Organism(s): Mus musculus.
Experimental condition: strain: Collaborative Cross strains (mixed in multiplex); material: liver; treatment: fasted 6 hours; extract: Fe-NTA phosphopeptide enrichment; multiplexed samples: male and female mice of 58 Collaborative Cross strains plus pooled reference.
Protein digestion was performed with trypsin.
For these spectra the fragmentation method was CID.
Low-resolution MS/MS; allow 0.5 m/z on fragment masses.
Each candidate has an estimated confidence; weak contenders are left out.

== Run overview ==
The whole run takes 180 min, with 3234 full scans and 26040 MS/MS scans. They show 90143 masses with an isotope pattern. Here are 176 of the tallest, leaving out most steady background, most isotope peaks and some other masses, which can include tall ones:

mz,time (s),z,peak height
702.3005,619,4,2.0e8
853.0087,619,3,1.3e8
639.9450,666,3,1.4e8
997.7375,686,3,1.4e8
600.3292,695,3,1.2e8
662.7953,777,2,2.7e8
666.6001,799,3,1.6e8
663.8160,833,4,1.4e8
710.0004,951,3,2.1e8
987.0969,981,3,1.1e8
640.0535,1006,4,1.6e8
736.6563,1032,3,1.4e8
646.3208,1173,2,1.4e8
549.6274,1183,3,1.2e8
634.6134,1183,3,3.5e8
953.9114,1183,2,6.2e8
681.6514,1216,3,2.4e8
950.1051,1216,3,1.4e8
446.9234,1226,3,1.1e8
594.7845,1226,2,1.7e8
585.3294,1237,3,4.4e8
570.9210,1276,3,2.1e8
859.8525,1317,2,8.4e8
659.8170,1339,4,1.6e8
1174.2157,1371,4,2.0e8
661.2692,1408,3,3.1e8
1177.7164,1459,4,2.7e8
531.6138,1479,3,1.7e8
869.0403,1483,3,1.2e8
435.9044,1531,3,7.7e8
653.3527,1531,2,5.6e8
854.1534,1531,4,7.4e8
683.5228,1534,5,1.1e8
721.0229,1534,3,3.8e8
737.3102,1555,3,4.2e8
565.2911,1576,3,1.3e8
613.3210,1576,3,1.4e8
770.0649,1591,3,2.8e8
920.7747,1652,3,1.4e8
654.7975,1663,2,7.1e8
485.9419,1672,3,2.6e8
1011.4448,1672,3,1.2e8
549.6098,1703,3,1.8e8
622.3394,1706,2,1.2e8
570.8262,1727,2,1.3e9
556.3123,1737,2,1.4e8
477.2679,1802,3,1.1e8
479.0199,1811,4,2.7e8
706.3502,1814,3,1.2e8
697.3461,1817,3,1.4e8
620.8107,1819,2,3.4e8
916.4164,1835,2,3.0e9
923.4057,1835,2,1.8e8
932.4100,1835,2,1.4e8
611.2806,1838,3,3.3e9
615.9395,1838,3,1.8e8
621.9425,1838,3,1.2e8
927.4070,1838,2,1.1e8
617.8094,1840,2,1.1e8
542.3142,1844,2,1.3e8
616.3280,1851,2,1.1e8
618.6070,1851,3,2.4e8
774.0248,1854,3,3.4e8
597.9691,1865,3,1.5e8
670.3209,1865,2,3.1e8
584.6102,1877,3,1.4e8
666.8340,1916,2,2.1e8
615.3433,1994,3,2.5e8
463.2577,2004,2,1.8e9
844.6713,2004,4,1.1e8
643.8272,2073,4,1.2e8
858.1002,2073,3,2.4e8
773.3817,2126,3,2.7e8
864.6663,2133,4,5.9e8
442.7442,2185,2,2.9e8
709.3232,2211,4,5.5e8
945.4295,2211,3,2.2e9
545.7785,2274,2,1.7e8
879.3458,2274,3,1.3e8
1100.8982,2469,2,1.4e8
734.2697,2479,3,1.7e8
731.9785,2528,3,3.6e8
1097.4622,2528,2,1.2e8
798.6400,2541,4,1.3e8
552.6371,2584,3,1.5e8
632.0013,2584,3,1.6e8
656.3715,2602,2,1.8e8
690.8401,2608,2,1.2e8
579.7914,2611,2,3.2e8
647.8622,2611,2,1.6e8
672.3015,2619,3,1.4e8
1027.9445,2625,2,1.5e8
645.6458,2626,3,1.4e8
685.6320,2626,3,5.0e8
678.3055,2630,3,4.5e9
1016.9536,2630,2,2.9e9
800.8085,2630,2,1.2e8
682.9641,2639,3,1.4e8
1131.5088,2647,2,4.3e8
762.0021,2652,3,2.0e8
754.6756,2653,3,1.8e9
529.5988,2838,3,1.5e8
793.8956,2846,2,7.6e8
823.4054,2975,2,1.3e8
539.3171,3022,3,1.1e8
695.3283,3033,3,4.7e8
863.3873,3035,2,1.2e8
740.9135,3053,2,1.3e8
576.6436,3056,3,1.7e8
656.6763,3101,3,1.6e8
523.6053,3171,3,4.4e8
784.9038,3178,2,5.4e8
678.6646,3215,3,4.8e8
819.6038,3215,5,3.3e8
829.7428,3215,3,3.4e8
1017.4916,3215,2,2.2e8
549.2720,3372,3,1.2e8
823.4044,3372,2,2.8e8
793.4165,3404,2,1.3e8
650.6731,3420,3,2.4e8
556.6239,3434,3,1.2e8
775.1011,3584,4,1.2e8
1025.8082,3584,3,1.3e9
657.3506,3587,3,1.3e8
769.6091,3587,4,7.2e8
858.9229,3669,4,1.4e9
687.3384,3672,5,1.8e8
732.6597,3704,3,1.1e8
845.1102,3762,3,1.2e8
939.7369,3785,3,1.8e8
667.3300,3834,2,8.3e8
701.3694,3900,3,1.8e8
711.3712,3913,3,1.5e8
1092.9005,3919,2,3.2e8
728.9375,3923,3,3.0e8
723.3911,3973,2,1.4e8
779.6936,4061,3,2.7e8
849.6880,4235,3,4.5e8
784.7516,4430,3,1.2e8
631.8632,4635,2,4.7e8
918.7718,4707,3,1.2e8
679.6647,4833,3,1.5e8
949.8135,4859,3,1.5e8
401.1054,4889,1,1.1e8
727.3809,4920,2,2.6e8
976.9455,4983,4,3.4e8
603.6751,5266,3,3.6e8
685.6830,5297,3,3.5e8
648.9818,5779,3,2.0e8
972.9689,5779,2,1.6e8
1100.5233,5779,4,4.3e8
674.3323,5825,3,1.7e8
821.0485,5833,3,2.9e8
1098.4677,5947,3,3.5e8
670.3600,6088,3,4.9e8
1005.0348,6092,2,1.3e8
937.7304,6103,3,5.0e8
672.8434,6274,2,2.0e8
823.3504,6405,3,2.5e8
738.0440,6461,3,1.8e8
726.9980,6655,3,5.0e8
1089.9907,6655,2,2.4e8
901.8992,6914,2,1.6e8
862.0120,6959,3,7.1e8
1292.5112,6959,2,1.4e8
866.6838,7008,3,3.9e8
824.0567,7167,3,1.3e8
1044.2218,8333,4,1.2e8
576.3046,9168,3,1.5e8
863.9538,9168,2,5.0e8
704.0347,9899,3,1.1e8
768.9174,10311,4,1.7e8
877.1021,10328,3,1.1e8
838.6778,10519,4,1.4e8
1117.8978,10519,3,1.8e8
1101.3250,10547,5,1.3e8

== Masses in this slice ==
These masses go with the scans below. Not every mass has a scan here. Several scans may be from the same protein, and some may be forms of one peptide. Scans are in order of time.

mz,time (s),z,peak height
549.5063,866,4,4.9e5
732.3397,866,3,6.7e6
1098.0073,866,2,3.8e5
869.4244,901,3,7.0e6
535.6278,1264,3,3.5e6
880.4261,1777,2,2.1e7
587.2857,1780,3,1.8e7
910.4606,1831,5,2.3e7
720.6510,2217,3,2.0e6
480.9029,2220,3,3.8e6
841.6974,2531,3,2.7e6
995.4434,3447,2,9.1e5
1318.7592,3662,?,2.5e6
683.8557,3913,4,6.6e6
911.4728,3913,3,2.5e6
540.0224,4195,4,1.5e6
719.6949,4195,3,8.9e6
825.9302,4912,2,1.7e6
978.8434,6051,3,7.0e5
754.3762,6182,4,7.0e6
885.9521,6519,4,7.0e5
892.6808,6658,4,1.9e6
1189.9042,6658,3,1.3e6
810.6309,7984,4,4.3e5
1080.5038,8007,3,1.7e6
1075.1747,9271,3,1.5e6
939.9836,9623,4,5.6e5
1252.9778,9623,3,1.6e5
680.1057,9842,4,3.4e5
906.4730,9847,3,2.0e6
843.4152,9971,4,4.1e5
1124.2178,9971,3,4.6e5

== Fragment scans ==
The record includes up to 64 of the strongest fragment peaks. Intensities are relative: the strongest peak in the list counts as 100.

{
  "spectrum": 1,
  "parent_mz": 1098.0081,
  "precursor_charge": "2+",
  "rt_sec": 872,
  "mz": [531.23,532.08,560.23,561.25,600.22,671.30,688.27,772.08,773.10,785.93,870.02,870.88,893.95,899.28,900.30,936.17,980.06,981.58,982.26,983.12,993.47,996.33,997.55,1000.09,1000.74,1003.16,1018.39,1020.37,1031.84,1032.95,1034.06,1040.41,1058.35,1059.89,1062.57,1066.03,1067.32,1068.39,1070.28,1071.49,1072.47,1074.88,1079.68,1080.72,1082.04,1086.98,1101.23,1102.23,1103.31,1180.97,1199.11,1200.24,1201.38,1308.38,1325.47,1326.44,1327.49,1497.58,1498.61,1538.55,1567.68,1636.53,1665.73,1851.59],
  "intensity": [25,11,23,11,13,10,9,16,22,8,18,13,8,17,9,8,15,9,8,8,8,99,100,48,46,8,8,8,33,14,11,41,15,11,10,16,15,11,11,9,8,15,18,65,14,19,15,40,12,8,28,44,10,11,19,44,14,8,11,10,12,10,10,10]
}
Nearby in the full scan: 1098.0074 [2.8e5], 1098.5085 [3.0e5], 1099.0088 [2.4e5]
Matched peaks: 996.33: y7, 1199.11: b9, 531.23: b3, 560.23: y3, 1325.47: y10, 870.02: b6, 899.28: y6, 772.08: b6-H3PO4, 1067.32: b8-H2O, 1101.23: b9-H3PO4, 600.22: b4-H3PO4, 1068.39: b8-H2O M+1, 532.08: b3 M+1, 1308.38: y10-NH3, 561.25: y3 M+1, 688.27: y4, 900.30: y6 M+1, 1497.58: y12, 1180.97: b9-H2O
Likeliest peptide: (+229.16)-DADS(+79.97)GDSQNPPNQPSK(+229.16)
Conf.: high, 90%
Source protein: Trans-Golgi network integral membrane protein 1 (Tgoln1, Q62313) (or a close relative)

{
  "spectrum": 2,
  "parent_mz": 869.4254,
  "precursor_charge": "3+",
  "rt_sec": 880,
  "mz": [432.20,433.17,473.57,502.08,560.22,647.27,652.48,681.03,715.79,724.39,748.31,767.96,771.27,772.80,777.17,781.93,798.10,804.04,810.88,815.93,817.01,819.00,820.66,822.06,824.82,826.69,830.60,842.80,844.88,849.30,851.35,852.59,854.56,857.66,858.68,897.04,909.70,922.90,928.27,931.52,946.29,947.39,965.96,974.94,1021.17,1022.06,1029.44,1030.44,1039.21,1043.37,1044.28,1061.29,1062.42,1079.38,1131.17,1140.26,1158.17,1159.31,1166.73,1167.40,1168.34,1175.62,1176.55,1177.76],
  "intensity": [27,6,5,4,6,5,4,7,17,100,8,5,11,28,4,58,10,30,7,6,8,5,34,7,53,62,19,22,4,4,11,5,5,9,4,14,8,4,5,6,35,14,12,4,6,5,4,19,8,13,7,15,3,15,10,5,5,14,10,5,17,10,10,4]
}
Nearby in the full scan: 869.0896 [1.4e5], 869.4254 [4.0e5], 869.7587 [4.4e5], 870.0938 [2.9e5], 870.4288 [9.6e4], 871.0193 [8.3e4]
Matched peaks: 724.39: y11++, 781.93: y12++ or b11-H3PO4++, 946.29: y8, 772.80: y12-H2O++, 432.20: b2, 830.60: b12-H3PO4++ or b11++, 1061.29: b8-H3PO4, 1159.31: b8, 897.04: y14++, 947.39: y8 M+1, 1039.21: y17-H3PO4++, 909.70: b14-H3PO4++, 748.31: y6, 681.03: y10++, 560.22: b3, 931.52: y15-H3PO4++, 647.27: b4, 849.30: y7, 974.94: y16-H3PO4++, 1062.42: b8-H3PO4 M+1
Likeliest peptide: (+229.16)-SDQSS(+79.97)TEDSGK(+229.16)PTGGNSGK(+229.16)
Conf.: moderate, 80%
Other possibilities: (+229.16)-SDQSSTEDS(+79.97)GK(+229.16)PTGGNSGK(+229.16) - very low, 5%; (+229.16)-SDQS(+79.97)STEDSGK(+229.16)PTGGNSGK(+229.16) - very low, 5%; (+229.16)-SDQSST(+79.97)EDSGK(+229.16)PTGGNSGK(+229.16) - very low, 5%
Too few site-determining ions to place the modification firmly.
Source protein: Trans-Golgi network integral membrane protein 1 (Tgoln1, Q62313) (or a close relative)

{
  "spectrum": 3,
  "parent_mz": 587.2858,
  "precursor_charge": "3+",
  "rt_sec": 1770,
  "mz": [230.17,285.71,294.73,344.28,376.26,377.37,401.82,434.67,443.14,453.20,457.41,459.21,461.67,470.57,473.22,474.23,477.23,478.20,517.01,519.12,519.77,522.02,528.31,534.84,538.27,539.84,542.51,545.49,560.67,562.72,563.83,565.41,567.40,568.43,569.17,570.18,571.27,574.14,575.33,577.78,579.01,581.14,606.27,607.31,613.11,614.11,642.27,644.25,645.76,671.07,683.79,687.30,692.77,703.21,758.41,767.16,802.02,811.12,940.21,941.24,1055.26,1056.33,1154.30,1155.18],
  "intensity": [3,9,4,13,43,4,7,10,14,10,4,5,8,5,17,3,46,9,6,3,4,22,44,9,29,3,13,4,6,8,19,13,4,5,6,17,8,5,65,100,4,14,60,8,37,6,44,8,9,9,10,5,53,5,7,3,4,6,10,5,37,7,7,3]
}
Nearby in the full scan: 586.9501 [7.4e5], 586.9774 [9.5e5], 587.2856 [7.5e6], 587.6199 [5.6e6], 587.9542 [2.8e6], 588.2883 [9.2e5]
Matched peaks: 577.78: b8++, 606.27: y3, 692.77: b10++, 477.23: y2, 528.31: b7++, 642.27: b9++, 376.26: y1, 613.11: b3, 1055.26: b7, 581.14: precursor-H2O+++, 565.41: y8-H2O++, 940.21: b6, 683.79: b10-H2O++, 478.20: y2 M+1, 644.25: b10-H3PO4++, 607.31: y3 M+1, 461.67: b6-H2O++, 1154.30: b8, 614.11: b3 M+1, 811.12: b5, 687.30: y4-H2O, 459.21: y2-H2O, 941.24: b6 M+1, 574.14: y8++, 470.57: b6++, 377.37: y1 M+1, 519.12: b7-H2O++, 1155.18: b8 M+1
Likeliest peptide: (+229.16)-SS(+79.97)EPTEDVETK(+229.16)
Conf.: low, 60%
Other possibilities: (+229.16)-S(+79.97)SEPTEDVETK(+229.16) - very low, 35%; (+229.16)-SSEPT(+79.97)EDVETK(+229.16) - very low, 5%
Too few site-determining ions to place the modification firmly.
Source protein: Trans-Golgi network integral membrane protein 1 (Tgoln1, Q62313) (or a close relative)

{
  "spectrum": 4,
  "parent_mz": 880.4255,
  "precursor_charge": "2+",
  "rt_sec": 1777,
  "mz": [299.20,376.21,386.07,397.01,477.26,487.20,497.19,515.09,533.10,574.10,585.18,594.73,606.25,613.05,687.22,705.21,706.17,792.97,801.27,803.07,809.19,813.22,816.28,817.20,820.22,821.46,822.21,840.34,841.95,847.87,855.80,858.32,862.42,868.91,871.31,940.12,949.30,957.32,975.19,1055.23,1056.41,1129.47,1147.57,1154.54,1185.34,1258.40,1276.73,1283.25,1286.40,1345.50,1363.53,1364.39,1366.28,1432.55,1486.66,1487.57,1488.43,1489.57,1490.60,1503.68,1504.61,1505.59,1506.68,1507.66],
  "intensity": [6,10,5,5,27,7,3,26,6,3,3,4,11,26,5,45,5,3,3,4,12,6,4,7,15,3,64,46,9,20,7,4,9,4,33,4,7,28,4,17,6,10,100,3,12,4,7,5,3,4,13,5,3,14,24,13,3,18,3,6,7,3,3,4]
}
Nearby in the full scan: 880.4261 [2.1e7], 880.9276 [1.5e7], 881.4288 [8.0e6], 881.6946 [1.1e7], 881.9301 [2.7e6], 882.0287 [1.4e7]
Matched peaks: 1147.57: y8, 705.21: y4, 871.31: precursor-H2O++, 957.32: b7-H3PO4, 477.26: y2, 613.05: b3, 515.09: b3-H3PO4, 1055.23: b7, 820.22: y5, 1363.53: y10, 1185.34: b9-H3PO4, 606.25: y3, 376.21: y1, 1129.47: y8-H2O, 949.30: y6, 1283.25: b9, 397.01: b1, 706.17: y4 M+1, 687.22: y4-H2O, 1364.39: y10 M+1, 386.07: b2-H3PO4, 1258.40: y9-H2O, 940.12: b6, 1345.50: y10-H2O, 1154.54: b8, 1286.40: b10-H3PO4, 585.18: a3
Likeliest peptide: (+229.16)-S(+79.97)SEPTEDVETK(+229.16)
Conf.: high, 95%
Source protein: Trans-Golgi network integral membrane protein 1 (Tgoln1, Q62313) (or a close relative)

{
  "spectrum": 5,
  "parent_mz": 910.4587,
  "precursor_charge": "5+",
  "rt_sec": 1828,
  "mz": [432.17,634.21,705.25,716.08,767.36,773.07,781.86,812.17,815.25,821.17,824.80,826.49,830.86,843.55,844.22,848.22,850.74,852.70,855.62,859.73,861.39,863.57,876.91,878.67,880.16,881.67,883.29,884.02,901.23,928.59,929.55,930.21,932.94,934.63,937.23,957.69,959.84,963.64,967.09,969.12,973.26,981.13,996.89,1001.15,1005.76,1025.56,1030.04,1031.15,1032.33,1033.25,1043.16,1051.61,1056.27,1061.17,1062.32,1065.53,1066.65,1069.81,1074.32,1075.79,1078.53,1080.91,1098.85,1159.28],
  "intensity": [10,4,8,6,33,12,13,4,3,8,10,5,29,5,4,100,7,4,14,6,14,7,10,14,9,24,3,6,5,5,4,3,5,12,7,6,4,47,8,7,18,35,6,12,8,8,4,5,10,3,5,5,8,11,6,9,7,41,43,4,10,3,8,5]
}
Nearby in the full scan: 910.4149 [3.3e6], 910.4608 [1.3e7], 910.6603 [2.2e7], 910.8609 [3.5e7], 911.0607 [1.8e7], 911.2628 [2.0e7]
Matched peaks: 963.64: y24+++, 981.13: y16++, 767.36: y11++, 878.67: y21+++, 781.86: b11-H3PO4++, 1078.53: b17-H2O++, 432.17: b2, 1032.33: y8, 1033.25: y8 M+1
Likeliest peptide: (+229.16)-SDQS(+79.97)STEDSGK(+229.16)PTGGNSGK(+229.16)PTGGDSGK(+229.16)PTEAGSNK(+229.16)
Conf.: very low, 35%
Other possibilities: (+229.16)-SDQSS(+79.97)TEDSGK(+229.16)PTGGNSGK(+229.16)PTGGDSGK(+229.16)PTEAGSNK(+229.16) - very low, 30%; (+229.16)-SDQSST(+79.97)EDSGK(+229.16)PTGGNSGK(+229.16)PTGGDSGK(+229.16)PTEAGSNK(+229.16) - very low, 10%; (+229.16)-SDQSSTEDS(+79.97)GK(+229.16)PTGGNSGK(+229.16)PTGGDSGK(+229.16)PTEAGSNK(+229.16) - very low, 10%
Too few site-determining ions to place the modification firmly.
Source protein: Trans-Golgi network integral membrane protein 1 (Tgoln1, Q62313)

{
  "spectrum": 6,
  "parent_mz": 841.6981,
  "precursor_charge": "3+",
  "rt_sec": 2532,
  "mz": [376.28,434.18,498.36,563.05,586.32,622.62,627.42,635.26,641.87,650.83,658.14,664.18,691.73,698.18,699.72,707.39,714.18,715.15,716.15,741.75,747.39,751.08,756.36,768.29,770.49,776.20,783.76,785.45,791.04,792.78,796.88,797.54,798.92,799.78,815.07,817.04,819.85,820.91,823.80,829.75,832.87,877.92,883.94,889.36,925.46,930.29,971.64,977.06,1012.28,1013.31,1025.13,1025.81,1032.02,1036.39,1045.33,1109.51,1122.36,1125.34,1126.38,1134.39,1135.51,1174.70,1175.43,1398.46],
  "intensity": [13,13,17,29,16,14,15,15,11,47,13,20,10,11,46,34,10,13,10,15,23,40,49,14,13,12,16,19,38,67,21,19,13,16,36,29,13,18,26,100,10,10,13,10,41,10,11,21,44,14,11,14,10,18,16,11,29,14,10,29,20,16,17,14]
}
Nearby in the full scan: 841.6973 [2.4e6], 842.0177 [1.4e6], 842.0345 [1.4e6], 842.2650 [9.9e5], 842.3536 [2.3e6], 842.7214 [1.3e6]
Matched peaks: 756.36: b11++, 650.83: b10-H3PO4++, 699.72: b10++, 1012.28: y9, 925.46: y8, 751.08: y6, 791.04: b12-H2O++, 707.39: b11-H3PO4++, 563.05: y4, 747.39: b11-H2O++, 664.18: y5, 797.54: y14++, 1036.39: b17-H2O++, 1045.33: b17++, 799.78: b12++, 1013.31: y9 M+1, 1398.46: b10, 1125.34: y10, 434.18: y3, 376.28: y6++, 1109.51: b18++, 877.92: b14-H2O++, 1126.38: y10 M+1, 930.29: b6 or b15++, 714.18: b4 or y13++
Likeliest peptide: (+229.16)-IQQDSES(+79.97)GDELSSSSTEQMR
Conf.: low, 55%
Other possibilities: (+229.16)-IQQDS(+79.97)ESGDELSSSSTEQMR - low, 40%
Too few site-determining ions to place the modification firmly.
Source protein: Rho GTPase-activating protein 12 (Arhgap12, Q8C0D4)

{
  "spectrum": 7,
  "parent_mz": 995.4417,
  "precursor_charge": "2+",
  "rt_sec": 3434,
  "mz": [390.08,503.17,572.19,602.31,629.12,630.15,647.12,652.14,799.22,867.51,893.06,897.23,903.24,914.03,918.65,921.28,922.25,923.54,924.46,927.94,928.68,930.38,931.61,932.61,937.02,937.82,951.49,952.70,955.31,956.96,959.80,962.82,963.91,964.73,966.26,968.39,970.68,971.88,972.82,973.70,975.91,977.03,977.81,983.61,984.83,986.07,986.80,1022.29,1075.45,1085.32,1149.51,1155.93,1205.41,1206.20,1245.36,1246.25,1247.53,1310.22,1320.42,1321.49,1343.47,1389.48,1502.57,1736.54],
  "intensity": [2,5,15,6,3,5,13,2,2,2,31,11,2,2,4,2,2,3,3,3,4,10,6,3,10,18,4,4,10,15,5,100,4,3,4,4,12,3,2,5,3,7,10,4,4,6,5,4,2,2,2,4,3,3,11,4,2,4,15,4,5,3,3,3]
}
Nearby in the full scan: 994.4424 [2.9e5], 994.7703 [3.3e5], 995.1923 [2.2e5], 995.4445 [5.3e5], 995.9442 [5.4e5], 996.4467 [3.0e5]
Matched peaks: 1320.42: y11, 572.19: b4-H3PO4, 647.12: y5, 1245.36: b10-H3PO4, 630.15: y5-NH3, 1343.47: b10, 503.17: b3, 1321.49: y11 M+1, 968.39: b7, 1246.25: b10-H3PO4 M+1, 1022.29: y8, 629.12: y5-H2O, 1389.48: y12-H3PO4, 1502.57: b12-H3PO4, 1205.41: y10-H2O, 652.14: b4-H2O, 390.08: y3
Likeliest peptide: (+229.16)-GSES(+79.97)PNSFLDQESQR
Conf.: high, 85%
Source protein: Connector enhancer of kinase suppressor of ras 3 (Cnksr3, Q8BMA3)

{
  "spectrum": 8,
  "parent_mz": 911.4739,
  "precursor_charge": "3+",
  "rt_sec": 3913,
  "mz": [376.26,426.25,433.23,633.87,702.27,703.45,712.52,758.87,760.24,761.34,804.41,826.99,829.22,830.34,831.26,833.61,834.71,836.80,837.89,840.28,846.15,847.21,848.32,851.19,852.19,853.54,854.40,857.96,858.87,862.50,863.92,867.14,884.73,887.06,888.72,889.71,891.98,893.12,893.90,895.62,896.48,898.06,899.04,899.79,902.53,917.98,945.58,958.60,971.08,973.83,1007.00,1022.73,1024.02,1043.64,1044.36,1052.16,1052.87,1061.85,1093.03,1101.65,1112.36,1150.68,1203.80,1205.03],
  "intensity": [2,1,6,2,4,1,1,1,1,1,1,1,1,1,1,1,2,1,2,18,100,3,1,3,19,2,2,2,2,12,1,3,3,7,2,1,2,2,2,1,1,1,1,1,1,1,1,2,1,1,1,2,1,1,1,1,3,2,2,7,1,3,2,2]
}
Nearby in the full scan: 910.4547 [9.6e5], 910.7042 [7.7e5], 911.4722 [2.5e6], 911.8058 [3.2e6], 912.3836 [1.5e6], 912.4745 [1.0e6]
Matched peaks: 1101.65: b16-H3PO4++, 433.23: y2, 702.27: b2, 1150.68: b16++, 1093.03: b15++, 854.40: b12-H3PO4++, 703.45: b2 M+1
Likeliest peptide: (+229.16)-K(+229.16)DQGPEVGVS(+79.97)NRS(+79.97)LVDGK(+229.16)
Conf.: high, 90%
Source protein: Sulfate anion transporter 1 (Slc26a1, P58735)

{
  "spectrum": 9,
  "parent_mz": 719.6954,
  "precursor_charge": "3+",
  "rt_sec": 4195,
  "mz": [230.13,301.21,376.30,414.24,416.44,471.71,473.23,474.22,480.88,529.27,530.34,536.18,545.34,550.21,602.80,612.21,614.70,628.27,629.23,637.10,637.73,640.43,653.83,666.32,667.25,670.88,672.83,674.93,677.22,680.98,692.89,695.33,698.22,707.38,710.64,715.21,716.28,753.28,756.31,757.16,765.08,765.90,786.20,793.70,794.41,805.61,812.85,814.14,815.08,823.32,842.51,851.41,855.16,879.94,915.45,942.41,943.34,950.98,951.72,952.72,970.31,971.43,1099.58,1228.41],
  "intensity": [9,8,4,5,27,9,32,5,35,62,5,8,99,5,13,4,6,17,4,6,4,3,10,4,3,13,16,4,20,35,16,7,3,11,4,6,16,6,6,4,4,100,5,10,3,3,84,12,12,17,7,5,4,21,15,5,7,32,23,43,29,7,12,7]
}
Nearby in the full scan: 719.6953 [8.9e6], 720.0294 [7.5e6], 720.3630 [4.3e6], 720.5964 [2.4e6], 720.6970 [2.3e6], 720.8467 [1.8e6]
Matched peaks: 545.34: y7++, 529.27: b3, 480.88: y6++, 473.23: y2, 970.31: b8-H3PO4, 416.44: y5++, 879.94: y14-H3PO4++, 677.22: y9-H2O++, 628.27: b4, 823.32: y13-H3PO4++, 672.83: y10-H3PO4++, 716.28: y11-H3PO4++ or b12-H3PO4++, 602.80: y8++, 815.08: y12++, 1099.58: b9-H3PO4, 793.70: b13-H3PO4++, 301.21: b1, 1228.41: b10-H3PO4, 842.51: b14-H3PO4++, 971.43: b8-H3PO4 M+1, 614.70: b10-H3PO4++, 715.21: b5, 474.22: y2 M+1, 414.24: b2, 786.20: b6, 530.34: b3 M+1, 942.41: y6-H2O, 550.21: b9-H3PO4++, 376.30: y1
Likeliest peptide: (+229.16)-ALDVSAS(+79.97)DEEMARPK(+229.16)
Conf.: very high, 98%
Source protein: Acylamino-acid-releasing enzyme (Apeh, Q8R146)

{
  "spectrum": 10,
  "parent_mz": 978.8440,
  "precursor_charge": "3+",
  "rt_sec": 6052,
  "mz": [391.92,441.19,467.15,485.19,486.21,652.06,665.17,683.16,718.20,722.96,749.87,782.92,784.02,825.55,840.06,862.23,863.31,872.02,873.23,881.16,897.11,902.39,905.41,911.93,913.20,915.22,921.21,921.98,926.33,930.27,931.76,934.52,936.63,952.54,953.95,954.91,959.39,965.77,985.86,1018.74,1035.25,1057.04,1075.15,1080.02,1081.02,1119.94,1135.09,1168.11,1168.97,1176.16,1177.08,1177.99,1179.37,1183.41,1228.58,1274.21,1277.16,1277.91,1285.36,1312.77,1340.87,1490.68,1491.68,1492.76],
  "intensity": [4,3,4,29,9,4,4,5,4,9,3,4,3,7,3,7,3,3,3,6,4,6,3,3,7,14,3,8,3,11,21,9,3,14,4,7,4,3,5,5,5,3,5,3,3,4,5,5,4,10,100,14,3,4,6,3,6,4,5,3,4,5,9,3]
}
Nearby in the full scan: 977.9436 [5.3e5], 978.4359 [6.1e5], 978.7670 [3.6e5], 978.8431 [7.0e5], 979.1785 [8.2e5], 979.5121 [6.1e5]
Matched peaks: 1177.08: y19++, 485.19: b3-H3PO4, 930.27: y14++, 722.96: b11++, 486.21: b3-H3PO4 M+1, 897.11: b15-H3PO4++
Likeliest peptide: (+229.16)-ATT(+79.97)PPNQGRPDSPVYANLQELK(+229.16)
Conf.: low, 45%
Other possibilities: (+229.16)-ATTPPNQGRPDS(+79.97)PVYANLQELK(+229.16) - very low, 35%; (+229.16)-AT(+79.97)TPPNQGRPDSPVYANLQELK(+229.16) - very low, 5%
Too few site-determining ions to place the modification firmly.
Source protein: Rho GTPase-activating protein 12 (Arhgap12, Q8C0D4)

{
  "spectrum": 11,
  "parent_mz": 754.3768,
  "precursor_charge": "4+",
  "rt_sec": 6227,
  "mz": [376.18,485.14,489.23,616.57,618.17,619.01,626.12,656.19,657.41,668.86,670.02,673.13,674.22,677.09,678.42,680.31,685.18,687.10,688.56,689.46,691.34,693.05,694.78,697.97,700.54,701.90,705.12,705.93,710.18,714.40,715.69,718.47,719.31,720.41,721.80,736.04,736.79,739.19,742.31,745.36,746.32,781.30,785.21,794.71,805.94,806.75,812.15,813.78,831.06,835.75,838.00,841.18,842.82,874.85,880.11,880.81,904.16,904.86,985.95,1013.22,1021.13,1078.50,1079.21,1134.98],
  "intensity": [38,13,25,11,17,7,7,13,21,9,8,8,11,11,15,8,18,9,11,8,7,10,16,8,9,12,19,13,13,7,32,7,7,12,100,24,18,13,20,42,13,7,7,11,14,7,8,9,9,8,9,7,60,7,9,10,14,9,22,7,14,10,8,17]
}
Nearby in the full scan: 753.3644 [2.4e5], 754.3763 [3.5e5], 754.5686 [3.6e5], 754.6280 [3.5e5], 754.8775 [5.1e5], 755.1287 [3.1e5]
Matched peaks: 376.18: y1, 489.23: y2, 985.95: b15++, 618.17: y3, 1134.98: b18++, 904.16: b14++, 485.14: b3-H3PO4, 616.57: b10-H3PO4++ or b9++, 1078.50: b17++, 680.31: b4, 619.01: y3 M+1
Likeliest peptide: (+229.16)-ATT(+79.97)PPNQGRPDS(+79.97)PVYANLQELK(+229.16)
Conf.: moderate, 75%
Other possibilities: (+229.16)-AT(+79.97)TPPNQGRPDS(+79.97)PVYANLQELK(+229.16) - very low, 20%
Too few site-determining ions to place the modification firmly.
Source protein: Rho GTPase-activating protein 12 (Arhgap12, Q8C0D4)

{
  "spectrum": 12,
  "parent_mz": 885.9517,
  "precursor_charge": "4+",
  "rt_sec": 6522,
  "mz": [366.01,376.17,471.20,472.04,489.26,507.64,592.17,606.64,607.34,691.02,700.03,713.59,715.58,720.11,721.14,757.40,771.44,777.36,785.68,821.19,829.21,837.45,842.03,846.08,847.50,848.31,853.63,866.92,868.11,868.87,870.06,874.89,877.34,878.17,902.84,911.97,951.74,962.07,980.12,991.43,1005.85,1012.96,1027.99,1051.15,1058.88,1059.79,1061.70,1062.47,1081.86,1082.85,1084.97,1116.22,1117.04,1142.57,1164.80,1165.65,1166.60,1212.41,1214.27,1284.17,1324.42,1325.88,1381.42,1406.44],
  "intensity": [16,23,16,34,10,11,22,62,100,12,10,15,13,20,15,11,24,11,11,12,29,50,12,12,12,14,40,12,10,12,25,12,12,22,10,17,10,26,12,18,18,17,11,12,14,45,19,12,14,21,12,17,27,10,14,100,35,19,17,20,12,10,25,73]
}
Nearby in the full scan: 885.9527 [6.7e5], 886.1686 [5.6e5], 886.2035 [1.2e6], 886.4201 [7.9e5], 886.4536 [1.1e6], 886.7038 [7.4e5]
Matched peaks: 606.64: b11++, 472.04: b3, 376.17: y1, 592.17: y3, 720.11: y4, 1212.41: b11, 1116.22: y20-H3PO4++ or y19++, 1164.80: y20++, 757.40: b6, 700.03: b5
Likeliest peptide: (+229.16)-GGQEVGNAAQAPAPAAS(+79.97)PPPEGPVLTFQSEK(+229.16)
Conf.: moderate, 80%
Other possibilities: (+229.16)-GGQEVGNAAQAPAPAASPPPEGPVLT(+79.97)FQSEK(+229.16) - very low, 10%
Too few site-determining ions to place the modification firmly.
Source protein: Menin (Men1, O88559)

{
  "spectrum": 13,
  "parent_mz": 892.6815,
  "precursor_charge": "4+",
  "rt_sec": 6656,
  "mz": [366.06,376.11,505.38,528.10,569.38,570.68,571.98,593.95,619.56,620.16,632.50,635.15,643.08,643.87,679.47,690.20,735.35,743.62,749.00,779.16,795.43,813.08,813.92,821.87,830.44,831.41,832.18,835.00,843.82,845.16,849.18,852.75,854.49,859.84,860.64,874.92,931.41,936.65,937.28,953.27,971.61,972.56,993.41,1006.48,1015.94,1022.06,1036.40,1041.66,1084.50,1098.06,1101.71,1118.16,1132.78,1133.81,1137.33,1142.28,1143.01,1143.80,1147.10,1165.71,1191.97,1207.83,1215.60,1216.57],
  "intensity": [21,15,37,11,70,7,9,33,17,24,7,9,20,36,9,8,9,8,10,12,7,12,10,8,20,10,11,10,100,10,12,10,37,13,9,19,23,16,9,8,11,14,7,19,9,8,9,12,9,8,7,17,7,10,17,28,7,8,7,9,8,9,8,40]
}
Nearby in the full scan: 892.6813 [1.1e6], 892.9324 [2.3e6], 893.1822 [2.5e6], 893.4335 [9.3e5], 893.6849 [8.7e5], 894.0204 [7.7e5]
Matched peaks: 569.38: y8++, 1216.57: b21++, 505.38: y2, 593.95: b9++, 830.44: b6, 1006.48: y16++, 1137.33: y8, 936.65: b16++, 376.11: y1, 749.00: y11++, 831.41: b6 M+1, 1165.71: b20++, 1036.40: b18++, 1191.97: y20++, 570.68: y9-H3PO4++, 1143.01: y20-H3PO4++, 993.41: y17-H3PO4++
Likeliest peptide: (+229.16)-VLSSTINNQVAEADEAAEEETPDS(+79.97)PGVEK(+229.16)
Conf.: very high, 98%
Source protein: Rho GTPase-activating protein 12 (Arhgap12, Q8C0D4)

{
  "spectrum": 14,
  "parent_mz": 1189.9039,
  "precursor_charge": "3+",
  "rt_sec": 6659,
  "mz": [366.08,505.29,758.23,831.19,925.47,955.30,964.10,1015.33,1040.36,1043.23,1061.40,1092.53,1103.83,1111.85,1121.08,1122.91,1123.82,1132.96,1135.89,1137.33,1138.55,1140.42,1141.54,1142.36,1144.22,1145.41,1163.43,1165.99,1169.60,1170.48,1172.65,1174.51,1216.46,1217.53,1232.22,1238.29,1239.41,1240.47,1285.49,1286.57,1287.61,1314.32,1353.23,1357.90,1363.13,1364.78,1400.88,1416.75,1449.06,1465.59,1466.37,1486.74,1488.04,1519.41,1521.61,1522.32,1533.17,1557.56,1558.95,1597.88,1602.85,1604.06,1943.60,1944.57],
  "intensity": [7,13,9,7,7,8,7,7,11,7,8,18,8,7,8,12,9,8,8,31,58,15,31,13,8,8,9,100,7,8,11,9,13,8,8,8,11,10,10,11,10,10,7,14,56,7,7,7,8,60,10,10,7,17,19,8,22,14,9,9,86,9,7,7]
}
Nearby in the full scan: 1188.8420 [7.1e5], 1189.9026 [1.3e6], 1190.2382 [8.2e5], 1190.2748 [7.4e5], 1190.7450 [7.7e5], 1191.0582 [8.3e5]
Same neutral mass as scan 13, in a different charge state and at about the same time. Shared peaks include scan 13's b20++, b21++, y2 and y8.
Matched peaks: 1165.99: b20++, 1141.54: y19++, 1137.33: y8, 1140.42: y9-H3PO4, 1216.46: b21++, 505.29: y2, 1040.36: y7, 1285.49: b10, 758.23: y5, 1132.96: y19-H2O++, 1238.29: y9, 925.47: y6, 1169.60: b9-NH3
Likeliest peptide: (+229.16)-VLSSTINNQVAEADEAAEEETPDS(+79.97)PGVEK(+229.16)
Conf.: high, 90%
Source protein: Rho GTPase-activating protein 12 (Arhgap12, Q8C0D4)

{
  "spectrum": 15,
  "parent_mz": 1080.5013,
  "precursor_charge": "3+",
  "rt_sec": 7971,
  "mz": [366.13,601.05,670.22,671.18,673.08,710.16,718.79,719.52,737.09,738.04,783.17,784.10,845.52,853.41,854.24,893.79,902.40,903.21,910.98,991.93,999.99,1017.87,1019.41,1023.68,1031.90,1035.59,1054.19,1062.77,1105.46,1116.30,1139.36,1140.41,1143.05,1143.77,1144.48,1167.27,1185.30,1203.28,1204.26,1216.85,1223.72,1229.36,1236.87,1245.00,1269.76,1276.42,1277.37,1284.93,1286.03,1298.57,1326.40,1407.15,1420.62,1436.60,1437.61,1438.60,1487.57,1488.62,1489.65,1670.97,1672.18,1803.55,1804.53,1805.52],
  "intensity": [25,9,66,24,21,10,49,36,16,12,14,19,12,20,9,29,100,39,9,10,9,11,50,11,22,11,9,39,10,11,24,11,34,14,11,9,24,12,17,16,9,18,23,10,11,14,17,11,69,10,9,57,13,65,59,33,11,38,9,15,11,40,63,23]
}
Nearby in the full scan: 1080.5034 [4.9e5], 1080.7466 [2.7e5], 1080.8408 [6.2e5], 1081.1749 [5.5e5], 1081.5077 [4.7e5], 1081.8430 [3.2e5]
Matched peaks: 902.40: b13++, 1286.03: b20++, 670.22: y6, 1436.60: y13, 1437.61: y13 M+1, 1019.41: y18++, 718.79: y13++, 1803.55: b13, 1062.77: y19++, 1139.36: y10, 671.18: y6 M+1, 1185.30: b8-H2O, 853.41: b13-H3PO4++, 1229.36: b19++, 737.09: b4-H3PO4, 783.17: y7, 1276.42: b20-H2O++, 1203.28: b8 or y22++, 1116.30: b7, 1284.93: b21-H3PO4++, 1140.41: y10 M+1, 1105.46: b8-H3PO4
Likeliest peptide: (+229.16)-C(+57.02)YDS(+79.97)PPSSPEM(+15.99)NIPSLNNQLPVDAIR
Conf.: moderate, 80%
Other possibilities: (+229.16)-C(+57.02)YDSPPSS(+79.97)PEM(+15.99)NIPSLNNQLPVDAIR - very low, 5%
Too few site-determining ions to place the modification firmly.
Source protein: Protein PALS2 (Pals2, Q9JLB0)

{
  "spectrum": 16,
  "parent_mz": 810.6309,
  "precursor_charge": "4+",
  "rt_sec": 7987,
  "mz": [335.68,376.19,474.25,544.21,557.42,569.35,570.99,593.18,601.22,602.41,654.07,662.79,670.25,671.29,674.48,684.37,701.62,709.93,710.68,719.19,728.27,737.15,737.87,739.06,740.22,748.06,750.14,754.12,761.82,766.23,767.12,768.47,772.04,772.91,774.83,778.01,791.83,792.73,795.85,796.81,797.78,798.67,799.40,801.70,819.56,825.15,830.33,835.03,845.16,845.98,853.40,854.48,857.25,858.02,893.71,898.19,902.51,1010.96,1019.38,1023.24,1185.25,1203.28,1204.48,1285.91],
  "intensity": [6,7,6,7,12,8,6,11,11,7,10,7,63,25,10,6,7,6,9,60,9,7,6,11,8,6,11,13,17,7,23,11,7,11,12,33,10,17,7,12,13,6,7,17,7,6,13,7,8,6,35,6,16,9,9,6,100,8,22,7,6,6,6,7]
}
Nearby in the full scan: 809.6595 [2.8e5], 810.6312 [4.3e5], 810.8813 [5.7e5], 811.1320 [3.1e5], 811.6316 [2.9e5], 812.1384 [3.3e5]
Matched peaks: 902.51: b13++, 670.25: y6, 719.19: y13++, 853.40: b13-H3PO4++, 671.29: y6 M+1, 1019.38: y18++, 335.68: y6++, 474.25: y4
Likeliest peptide: (+229.16)-C(+57.02)YDS(+79.97)PPSSPEM(+15.99)NIPSLNNQLPVDAIR
Conf.: low, 45%
Other possibilities: (+229.16)-C(+57.02)YDSPPSS(+79.97)PEM(+15.99)NIPSLNNQLPVDAIR - very low, 10%
Too few site-determining ions to place the modification firmly.
Source protein: Protein PALS2 (Pals2, Q9JLB0), if the peptide is right

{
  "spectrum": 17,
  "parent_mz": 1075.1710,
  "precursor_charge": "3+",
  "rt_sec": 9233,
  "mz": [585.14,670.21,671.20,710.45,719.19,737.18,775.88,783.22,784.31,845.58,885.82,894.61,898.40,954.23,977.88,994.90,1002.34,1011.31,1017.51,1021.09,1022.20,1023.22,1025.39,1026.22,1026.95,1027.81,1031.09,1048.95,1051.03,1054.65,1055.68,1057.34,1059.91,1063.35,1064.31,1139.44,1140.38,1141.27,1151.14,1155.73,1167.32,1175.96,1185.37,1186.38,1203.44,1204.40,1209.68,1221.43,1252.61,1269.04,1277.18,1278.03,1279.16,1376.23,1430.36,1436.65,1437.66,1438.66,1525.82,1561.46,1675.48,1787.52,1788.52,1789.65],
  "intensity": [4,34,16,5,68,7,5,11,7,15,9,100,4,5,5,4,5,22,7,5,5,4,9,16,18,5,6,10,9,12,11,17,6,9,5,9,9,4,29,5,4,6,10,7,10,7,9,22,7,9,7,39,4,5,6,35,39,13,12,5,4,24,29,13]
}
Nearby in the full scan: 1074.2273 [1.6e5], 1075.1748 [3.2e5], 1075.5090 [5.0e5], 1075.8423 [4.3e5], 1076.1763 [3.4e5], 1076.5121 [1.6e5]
Matched peaks: 894.61: b13++, 719.19: y13++, 1437.66: y13 M+1, 1278.03: b20++, 1436.65: y13, 670.21: y6, 1788.52: b13 M+1, 1787.52: b13, 1221.43: b19++, 1011.31: b6-H2O or y18++, 671.20: y6 M+1, 845.58: b13-H3PO4++, 1054.65: y19++, 783.22: y7, 1185.37: b8-H2O, 1203.44: b8, 1025.39: y9, 1139.44: y10, 1051.03: b17-H3PO4++, 1204.40: b8 M+1, 1186.38: b8-H2O M+1, 737.18: b4-H3PO4, 1252.61: y11, 784.31: y7 M+1
Likeliest peptide: (+229.16)-C(+57.02)YDS(+79.97)PPSSPEMNIPSLNNQLPVDAIR
Conf.: moderate, 80%
Source protein: Protein PALS2 (Pals2, Q9JLB0), if the peptide is right

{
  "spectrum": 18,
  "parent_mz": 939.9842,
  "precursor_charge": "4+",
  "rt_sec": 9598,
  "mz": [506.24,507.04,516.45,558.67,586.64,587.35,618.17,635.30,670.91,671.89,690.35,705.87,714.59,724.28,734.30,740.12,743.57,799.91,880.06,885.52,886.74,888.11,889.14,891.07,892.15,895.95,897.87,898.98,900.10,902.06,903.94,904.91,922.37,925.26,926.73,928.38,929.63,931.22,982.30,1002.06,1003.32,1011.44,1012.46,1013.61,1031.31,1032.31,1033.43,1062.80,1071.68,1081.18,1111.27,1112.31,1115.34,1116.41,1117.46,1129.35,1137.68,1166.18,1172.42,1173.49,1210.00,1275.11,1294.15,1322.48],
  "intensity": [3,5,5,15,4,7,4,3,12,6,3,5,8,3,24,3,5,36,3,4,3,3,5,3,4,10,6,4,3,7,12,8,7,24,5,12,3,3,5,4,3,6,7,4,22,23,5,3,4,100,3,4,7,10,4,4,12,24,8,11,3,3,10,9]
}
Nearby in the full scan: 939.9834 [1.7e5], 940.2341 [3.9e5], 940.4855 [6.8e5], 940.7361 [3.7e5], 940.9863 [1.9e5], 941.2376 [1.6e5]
Matched peaks: no ion series assigned
Likeliest peptide: no peptide assigned

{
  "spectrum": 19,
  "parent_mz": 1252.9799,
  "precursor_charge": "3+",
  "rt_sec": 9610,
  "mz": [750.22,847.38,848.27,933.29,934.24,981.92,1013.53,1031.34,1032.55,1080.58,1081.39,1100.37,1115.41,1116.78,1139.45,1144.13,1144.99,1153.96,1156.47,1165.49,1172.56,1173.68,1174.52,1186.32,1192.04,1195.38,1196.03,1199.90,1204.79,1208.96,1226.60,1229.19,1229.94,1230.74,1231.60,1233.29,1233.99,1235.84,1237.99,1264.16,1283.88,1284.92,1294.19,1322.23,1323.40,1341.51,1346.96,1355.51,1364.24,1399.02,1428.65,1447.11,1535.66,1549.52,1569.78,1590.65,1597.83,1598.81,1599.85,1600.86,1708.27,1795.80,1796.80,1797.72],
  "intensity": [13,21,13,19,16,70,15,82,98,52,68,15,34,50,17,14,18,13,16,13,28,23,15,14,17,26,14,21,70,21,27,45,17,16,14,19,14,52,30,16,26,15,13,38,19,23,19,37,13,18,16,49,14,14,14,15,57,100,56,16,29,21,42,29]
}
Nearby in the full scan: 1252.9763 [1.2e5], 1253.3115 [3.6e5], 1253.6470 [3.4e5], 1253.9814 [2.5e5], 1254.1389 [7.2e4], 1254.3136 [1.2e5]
Matched peaks: 1031.34: y9, 981.92: y19++, 1597.83: b14, 1080.58: y21++, 1116.78: y23-H3PO4++, 1115.41: b8, 1172.56: b9, 1173.68: b9 M+1, 1795.80: b16, 1208.96: y24++, 847.38: y7, 933.29: y9-H3PO4 or y18++, 1165.49: y23++, 848.27: y7 M+1, 750.22: y6
Likeliest peptide: (+229.16)-QFIAAQNLGPASGLPTPTSSPSSSSLPSPLS(+79.97)PTPR
Conf.: low, 55%
Other possibilities: (+229.16)-QFIAAQNLGPASGLPTPTSSPSSSSLPSPLSPT(+79.97)PR - very low, 20%; (+229.16)-QFIAAQNLGPASGLPTPTSSPSSSSLPS(+79.97)PLSPTPR - very low, 10%
Too few site-determining ions to place the modification firmly.
Source protein: Palladin (Palld, Q9ET54)

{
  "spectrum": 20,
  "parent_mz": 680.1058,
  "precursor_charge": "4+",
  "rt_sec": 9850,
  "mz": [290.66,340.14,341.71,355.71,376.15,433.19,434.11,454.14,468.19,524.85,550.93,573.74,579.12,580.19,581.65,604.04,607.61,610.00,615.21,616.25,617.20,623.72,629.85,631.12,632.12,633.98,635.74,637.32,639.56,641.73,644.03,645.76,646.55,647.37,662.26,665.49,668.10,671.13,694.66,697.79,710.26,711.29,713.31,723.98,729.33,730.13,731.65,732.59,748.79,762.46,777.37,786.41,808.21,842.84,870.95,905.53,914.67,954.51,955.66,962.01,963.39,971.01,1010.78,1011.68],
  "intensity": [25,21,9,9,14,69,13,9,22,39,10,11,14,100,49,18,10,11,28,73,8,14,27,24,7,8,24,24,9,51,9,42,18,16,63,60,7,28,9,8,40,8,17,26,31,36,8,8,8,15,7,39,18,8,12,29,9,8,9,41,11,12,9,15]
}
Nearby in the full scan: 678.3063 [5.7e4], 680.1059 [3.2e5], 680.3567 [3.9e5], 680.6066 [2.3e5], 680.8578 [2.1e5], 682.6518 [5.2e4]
Matched peaks: 580.19: y3, 433.19: y2, 665.49: y10++, 645.76: b10-H3PO4++, 710.26: b5-H3PO4, 786.41: y12++, 730.13: b11++, 729.33: y11++, 905.53: b6, 629.85: y9++, 290.66: y3++, 340.14: y4++, 808.21: b5, 376.15: y1, 434.11: y2 M+1, 870.95: b14-H3PO4++, 971.01: b16-H3PO4++, 963.39: b15++, 914.67: b15-H3PO4++, 955.66: y15++, 842.84: y13++, 711.29: b5-H3PO4 M+1, 731.65: b12-H3PO4++, 954.51: b15-H2O++, 777.37: y12-H2O++
Likeliest peptide: (+229.16)-NAIS(+79.97)LPQLNQATYDSLVM(+15.99)GK(+229.16)
Conf.: very high, 99%
Source protein: Cdc42 effector protein 1 (Cdc42ep1, Q91W92)

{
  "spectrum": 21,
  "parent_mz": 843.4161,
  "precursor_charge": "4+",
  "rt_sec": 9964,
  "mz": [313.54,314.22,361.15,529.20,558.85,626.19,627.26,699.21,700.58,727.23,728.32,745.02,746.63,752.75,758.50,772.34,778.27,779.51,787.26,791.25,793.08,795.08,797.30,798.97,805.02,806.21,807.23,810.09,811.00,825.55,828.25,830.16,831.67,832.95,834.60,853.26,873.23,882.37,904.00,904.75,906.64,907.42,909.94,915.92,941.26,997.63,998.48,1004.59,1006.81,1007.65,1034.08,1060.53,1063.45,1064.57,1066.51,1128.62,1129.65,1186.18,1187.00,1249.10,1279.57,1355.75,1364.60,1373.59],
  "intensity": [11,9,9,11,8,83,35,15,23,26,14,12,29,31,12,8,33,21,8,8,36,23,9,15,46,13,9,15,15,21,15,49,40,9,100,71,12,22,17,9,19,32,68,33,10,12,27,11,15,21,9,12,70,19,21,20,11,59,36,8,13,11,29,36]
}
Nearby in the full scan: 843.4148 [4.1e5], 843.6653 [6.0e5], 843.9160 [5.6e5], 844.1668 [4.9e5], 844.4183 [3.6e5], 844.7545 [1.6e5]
Matched peaks: 626.19: y6, 1186.18: b19++, 1373.59: b22++, 627.26: y6 M+1, 907.42: b14++, 727.23: y7, 700.58: b12-H3PO4++, 1128.62: b18++, 1006.81: b16++, 699.21: b5, 728.32: y7 M+1, 529.20: y5, 313.54: y6++, 797.30: y8-NH3, 361.15: y3
Likeliest peptide: (+229.16)-ELAGVLPQVHGS(+79.97)WESLNEDWSTPPASVR
Conf.: moderate, 80%
Other possibilities: (+229.16)-ELAGVLPQVHGSWES(+79.97)LNEDWSTPPASVR - very low, 10%
Too few site-determining ions to place the modification firmly.
Source protein: Cdc42 effector protein 1 (Cdc42ep1, Q91W92)

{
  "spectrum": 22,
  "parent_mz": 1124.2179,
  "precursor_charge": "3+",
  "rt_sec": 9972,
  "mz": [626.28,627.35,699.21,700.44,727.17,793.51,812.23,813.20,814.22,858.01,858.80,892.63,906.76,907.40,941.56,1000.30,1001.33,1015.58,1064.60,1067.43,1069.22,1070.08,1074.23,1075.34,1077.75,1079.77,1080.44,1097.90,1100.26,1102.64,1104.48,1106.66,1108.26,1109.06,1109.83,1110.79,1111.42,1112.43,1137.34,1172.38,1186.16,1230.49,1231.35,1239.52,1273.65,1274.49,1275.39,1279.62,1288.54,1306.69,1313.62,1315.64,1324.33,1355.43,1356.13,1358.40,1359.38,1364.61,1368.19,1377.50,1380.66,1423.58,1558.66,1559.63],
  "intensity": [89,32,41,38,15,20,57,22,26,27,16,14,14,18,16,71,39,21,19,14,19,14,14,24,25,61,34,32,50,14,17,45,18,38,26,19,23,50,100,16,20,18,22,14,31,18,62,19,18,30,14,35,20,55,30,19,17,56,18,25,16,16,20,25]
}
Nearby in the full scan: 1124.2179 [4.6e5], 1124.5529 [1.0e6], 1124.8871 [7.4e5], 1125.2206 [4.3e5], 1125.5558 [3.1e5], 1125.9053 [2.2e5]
Matched peaks: 1137.34: b19-H3PO4++, 626.28: y6, 1000.30: y9, 1079.77: b18-H3PO4++, 812.23: b6, 699.21: b5, 1001.33: y9 M+1, 627.35: y6 M+1, 1273.65: b10 or b21-H3PO4++, 858.01: b14-H3PO4++, 814.22: y8, 1231.35: y21++, 813.20: b6 M+1, 1186.16: b19++, 1558.66: y14, 793.51: b13-H3PO4++, 1358.40: y12, 1359.38: y12 M+1, 727.17: y7, 906.76: b14++, 1313.62: b21-H2O++ or b11-NH3
Likeliest peptide: (+229.16)-ELAGVLPQVHGS(+79.97)WESLNEDWSTPPASVR
Conf.: very high, 98%
Source protein: Cdc42 effector protein 1 (Cdc42ep1, Q91W92)

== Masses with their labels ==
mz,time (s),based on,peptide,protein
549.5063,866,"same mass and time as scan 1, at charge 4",(+229.16)-DADS(+79.97)GDSQNPPNQPSK(+229.16),Tgoln1 (or a close relative)
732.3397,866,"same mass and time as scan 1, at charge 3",(+229.16)-DADS(+79.97)GDSQNPPNQPSK(+229.16),Tgoln1 (or a close relative)
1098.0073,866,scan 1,(+229.16)-DADS(+79.97)GDSQNPPNQPSK(+229.16),Tgoln1 (or a close relative)
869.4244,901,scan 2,(+229.16)-SDQSS(+79.97)TEDSGK(+229.16)PTGGNSGK(+229.16) (site uncertain),Tgoln1 (or a close relative)
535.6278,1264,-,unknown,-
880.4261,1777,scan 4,(+229.16)-S(+79.97)SEPTEDVETK(+229.16),Tgoln1 (or a close relative)
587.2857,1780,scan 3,(+229.16)-SS(+79.97)EPTEDVETK(+229.16) (site uncertain),Tgoln1 (or a close relative)
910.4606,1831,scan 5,(+229.16)-SDQS(+79.97)STEDSGK(+229.16)PTGGNSGK(+229.16)PTGGDSGK(+229.16)PTEAGSNK(+229.16) (site uncertain),Tgoln1
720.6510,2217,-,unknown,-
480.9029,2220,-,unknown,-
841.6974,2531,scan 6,(+229.16)-IQQDSES(+79.97)GDELSSSSTEQMR (site uncertain),Arhgap12
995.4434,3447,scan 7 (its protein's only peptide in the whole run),(+229.16)-GSES(+79.97)PNSFLDQESQR,Cnksr3 (rests on one peptide)
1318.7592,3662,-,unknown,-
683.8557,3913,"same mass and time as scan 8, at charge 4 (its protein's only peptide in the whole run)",(+229.16)-K(+229.16)DQGPEVGVS(+79.97)NRS(+79.97)LVDGK(+229.16),Slc26a1 (rests on one peptide)
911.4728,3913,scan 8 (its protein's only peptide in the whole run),(+229.16)-K(+229.16)DQGPEVGVS(+79.97)NRS(+79.97)LVDGK(+229.16),Slc26a1 (rests on one peptide)
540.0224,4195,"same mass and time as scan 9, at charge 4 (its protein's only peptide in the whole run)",(+229.16)-ALDVSAS(+79.97)DEEMARPK(+229.16),Apeh (rests on one peptide)
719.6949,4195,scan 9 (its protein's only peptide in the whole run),(+229.16)-ALDVSAS(+79.97)DEEMARPK(+229.16),Apeh (rests on one peptide)
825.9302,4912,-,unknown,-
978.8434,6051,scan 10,(+229.16)-ATT(+79.97)PPNQGRPDSPVYANLQELK(+229.16) (site uncertain),Arhgap12
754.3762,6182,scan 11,(+229.16)-ATT(+79.97)PPNQGRPDS(+79.97)PVYANLQELK(+229.16) (site uncertain),Arhgap12
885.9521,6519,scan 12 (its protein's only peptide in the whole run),(+229.16)-GGQEVGNAAQAPAPAAS(+79.97)PPPEGPVLTFQSEK(+229.16) (site uncertain),Men1 (rests on one peptide)
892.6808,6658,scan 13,(+229.16)-VLSSTINNQVAEADEAAEEETPDS(+79.97)PGVEK(+229.16),Arhgap12
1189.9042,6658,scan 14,(+229.16)-VLSSTINNQVAEADEAAEEETPDS(+79.97)PGVEK(+229.16),Arhgap12
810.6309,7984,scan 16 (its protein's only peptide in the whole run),(+229.16)-C(+57.02)YDS(+79.97)PPSSPEM(+15.99)NIPSLNNQLPVDAIR (only a guess),"Pals2, if the peptide is right (rests on one peptide)"
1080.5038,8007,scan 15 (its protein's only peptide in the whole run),(+229.16)-C(+57.02)YDS(+79.97)PPSSPEM(+15.99)NIPSLNNQLPVDAIR (site uncertain),Pals2 (rests on one peptide)
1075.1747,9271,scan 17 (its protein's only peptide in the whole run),(+229.16)-C(+57.02)YDS(+79.97)PPSSPEMNIPSLNNQLPVDAIR (uncertain),"Pals2, if the peptide is right (rests on one peptide)"
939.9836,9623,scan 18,unknown,-
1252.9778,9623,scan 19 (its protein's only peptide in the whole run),(+229.16)-QFIAAQNLGPASGLPTPTSSPSSSSLPSPLS(+79.97)PTPR (site uncertain),Palld (rests on one peptide)
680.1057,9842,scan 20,(+229.16)-NAIS(+79.97)LPQLNQATYDSLVM(+15.99)GK(+229.16),Cdc42ep1
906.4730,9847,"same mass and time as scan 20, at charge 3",(+229.16)-NAIS(+79.97)LPQLNQATYDSLVM(+15.99)GK(+229.16),Cdc42ep1
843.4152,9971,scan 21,(+229.16)-ELAGVLPQVHGS(+79.97)WESLNEDWSTPPASVR (site uncertain),Cdc42ep1
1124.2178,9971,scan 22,(+229.16)-ELAGVLPQVHGS(+79.97)WESLNEDWSTPPASVR,Cdc42ep1

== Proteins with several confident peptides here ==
- Scans 1, 2, 3, 4 and 5: 4 peptides of Trans-Golgi network integral membrane protein 1 (Tgoln1, Q62313). These scans cover residues 25-40, 126-160 and 230-240 of its 353 residues. 3 of the peptides could also come from a close relative.
- Scans 6, 10, 11, 13 and 14: 3 peptides of Rho GTPase-activating protein 12 (Arhgap12, Q8C0D4). These scans cover residues 207-248 and 561-589 of its 838 residues.
- Scans 20, 21 and 22: 2 peptides of Cdc42 effector protein 1 (Cdc42ep1, Q91W92). These scans cover residues 118-137 and 357-384 of its 409 residues.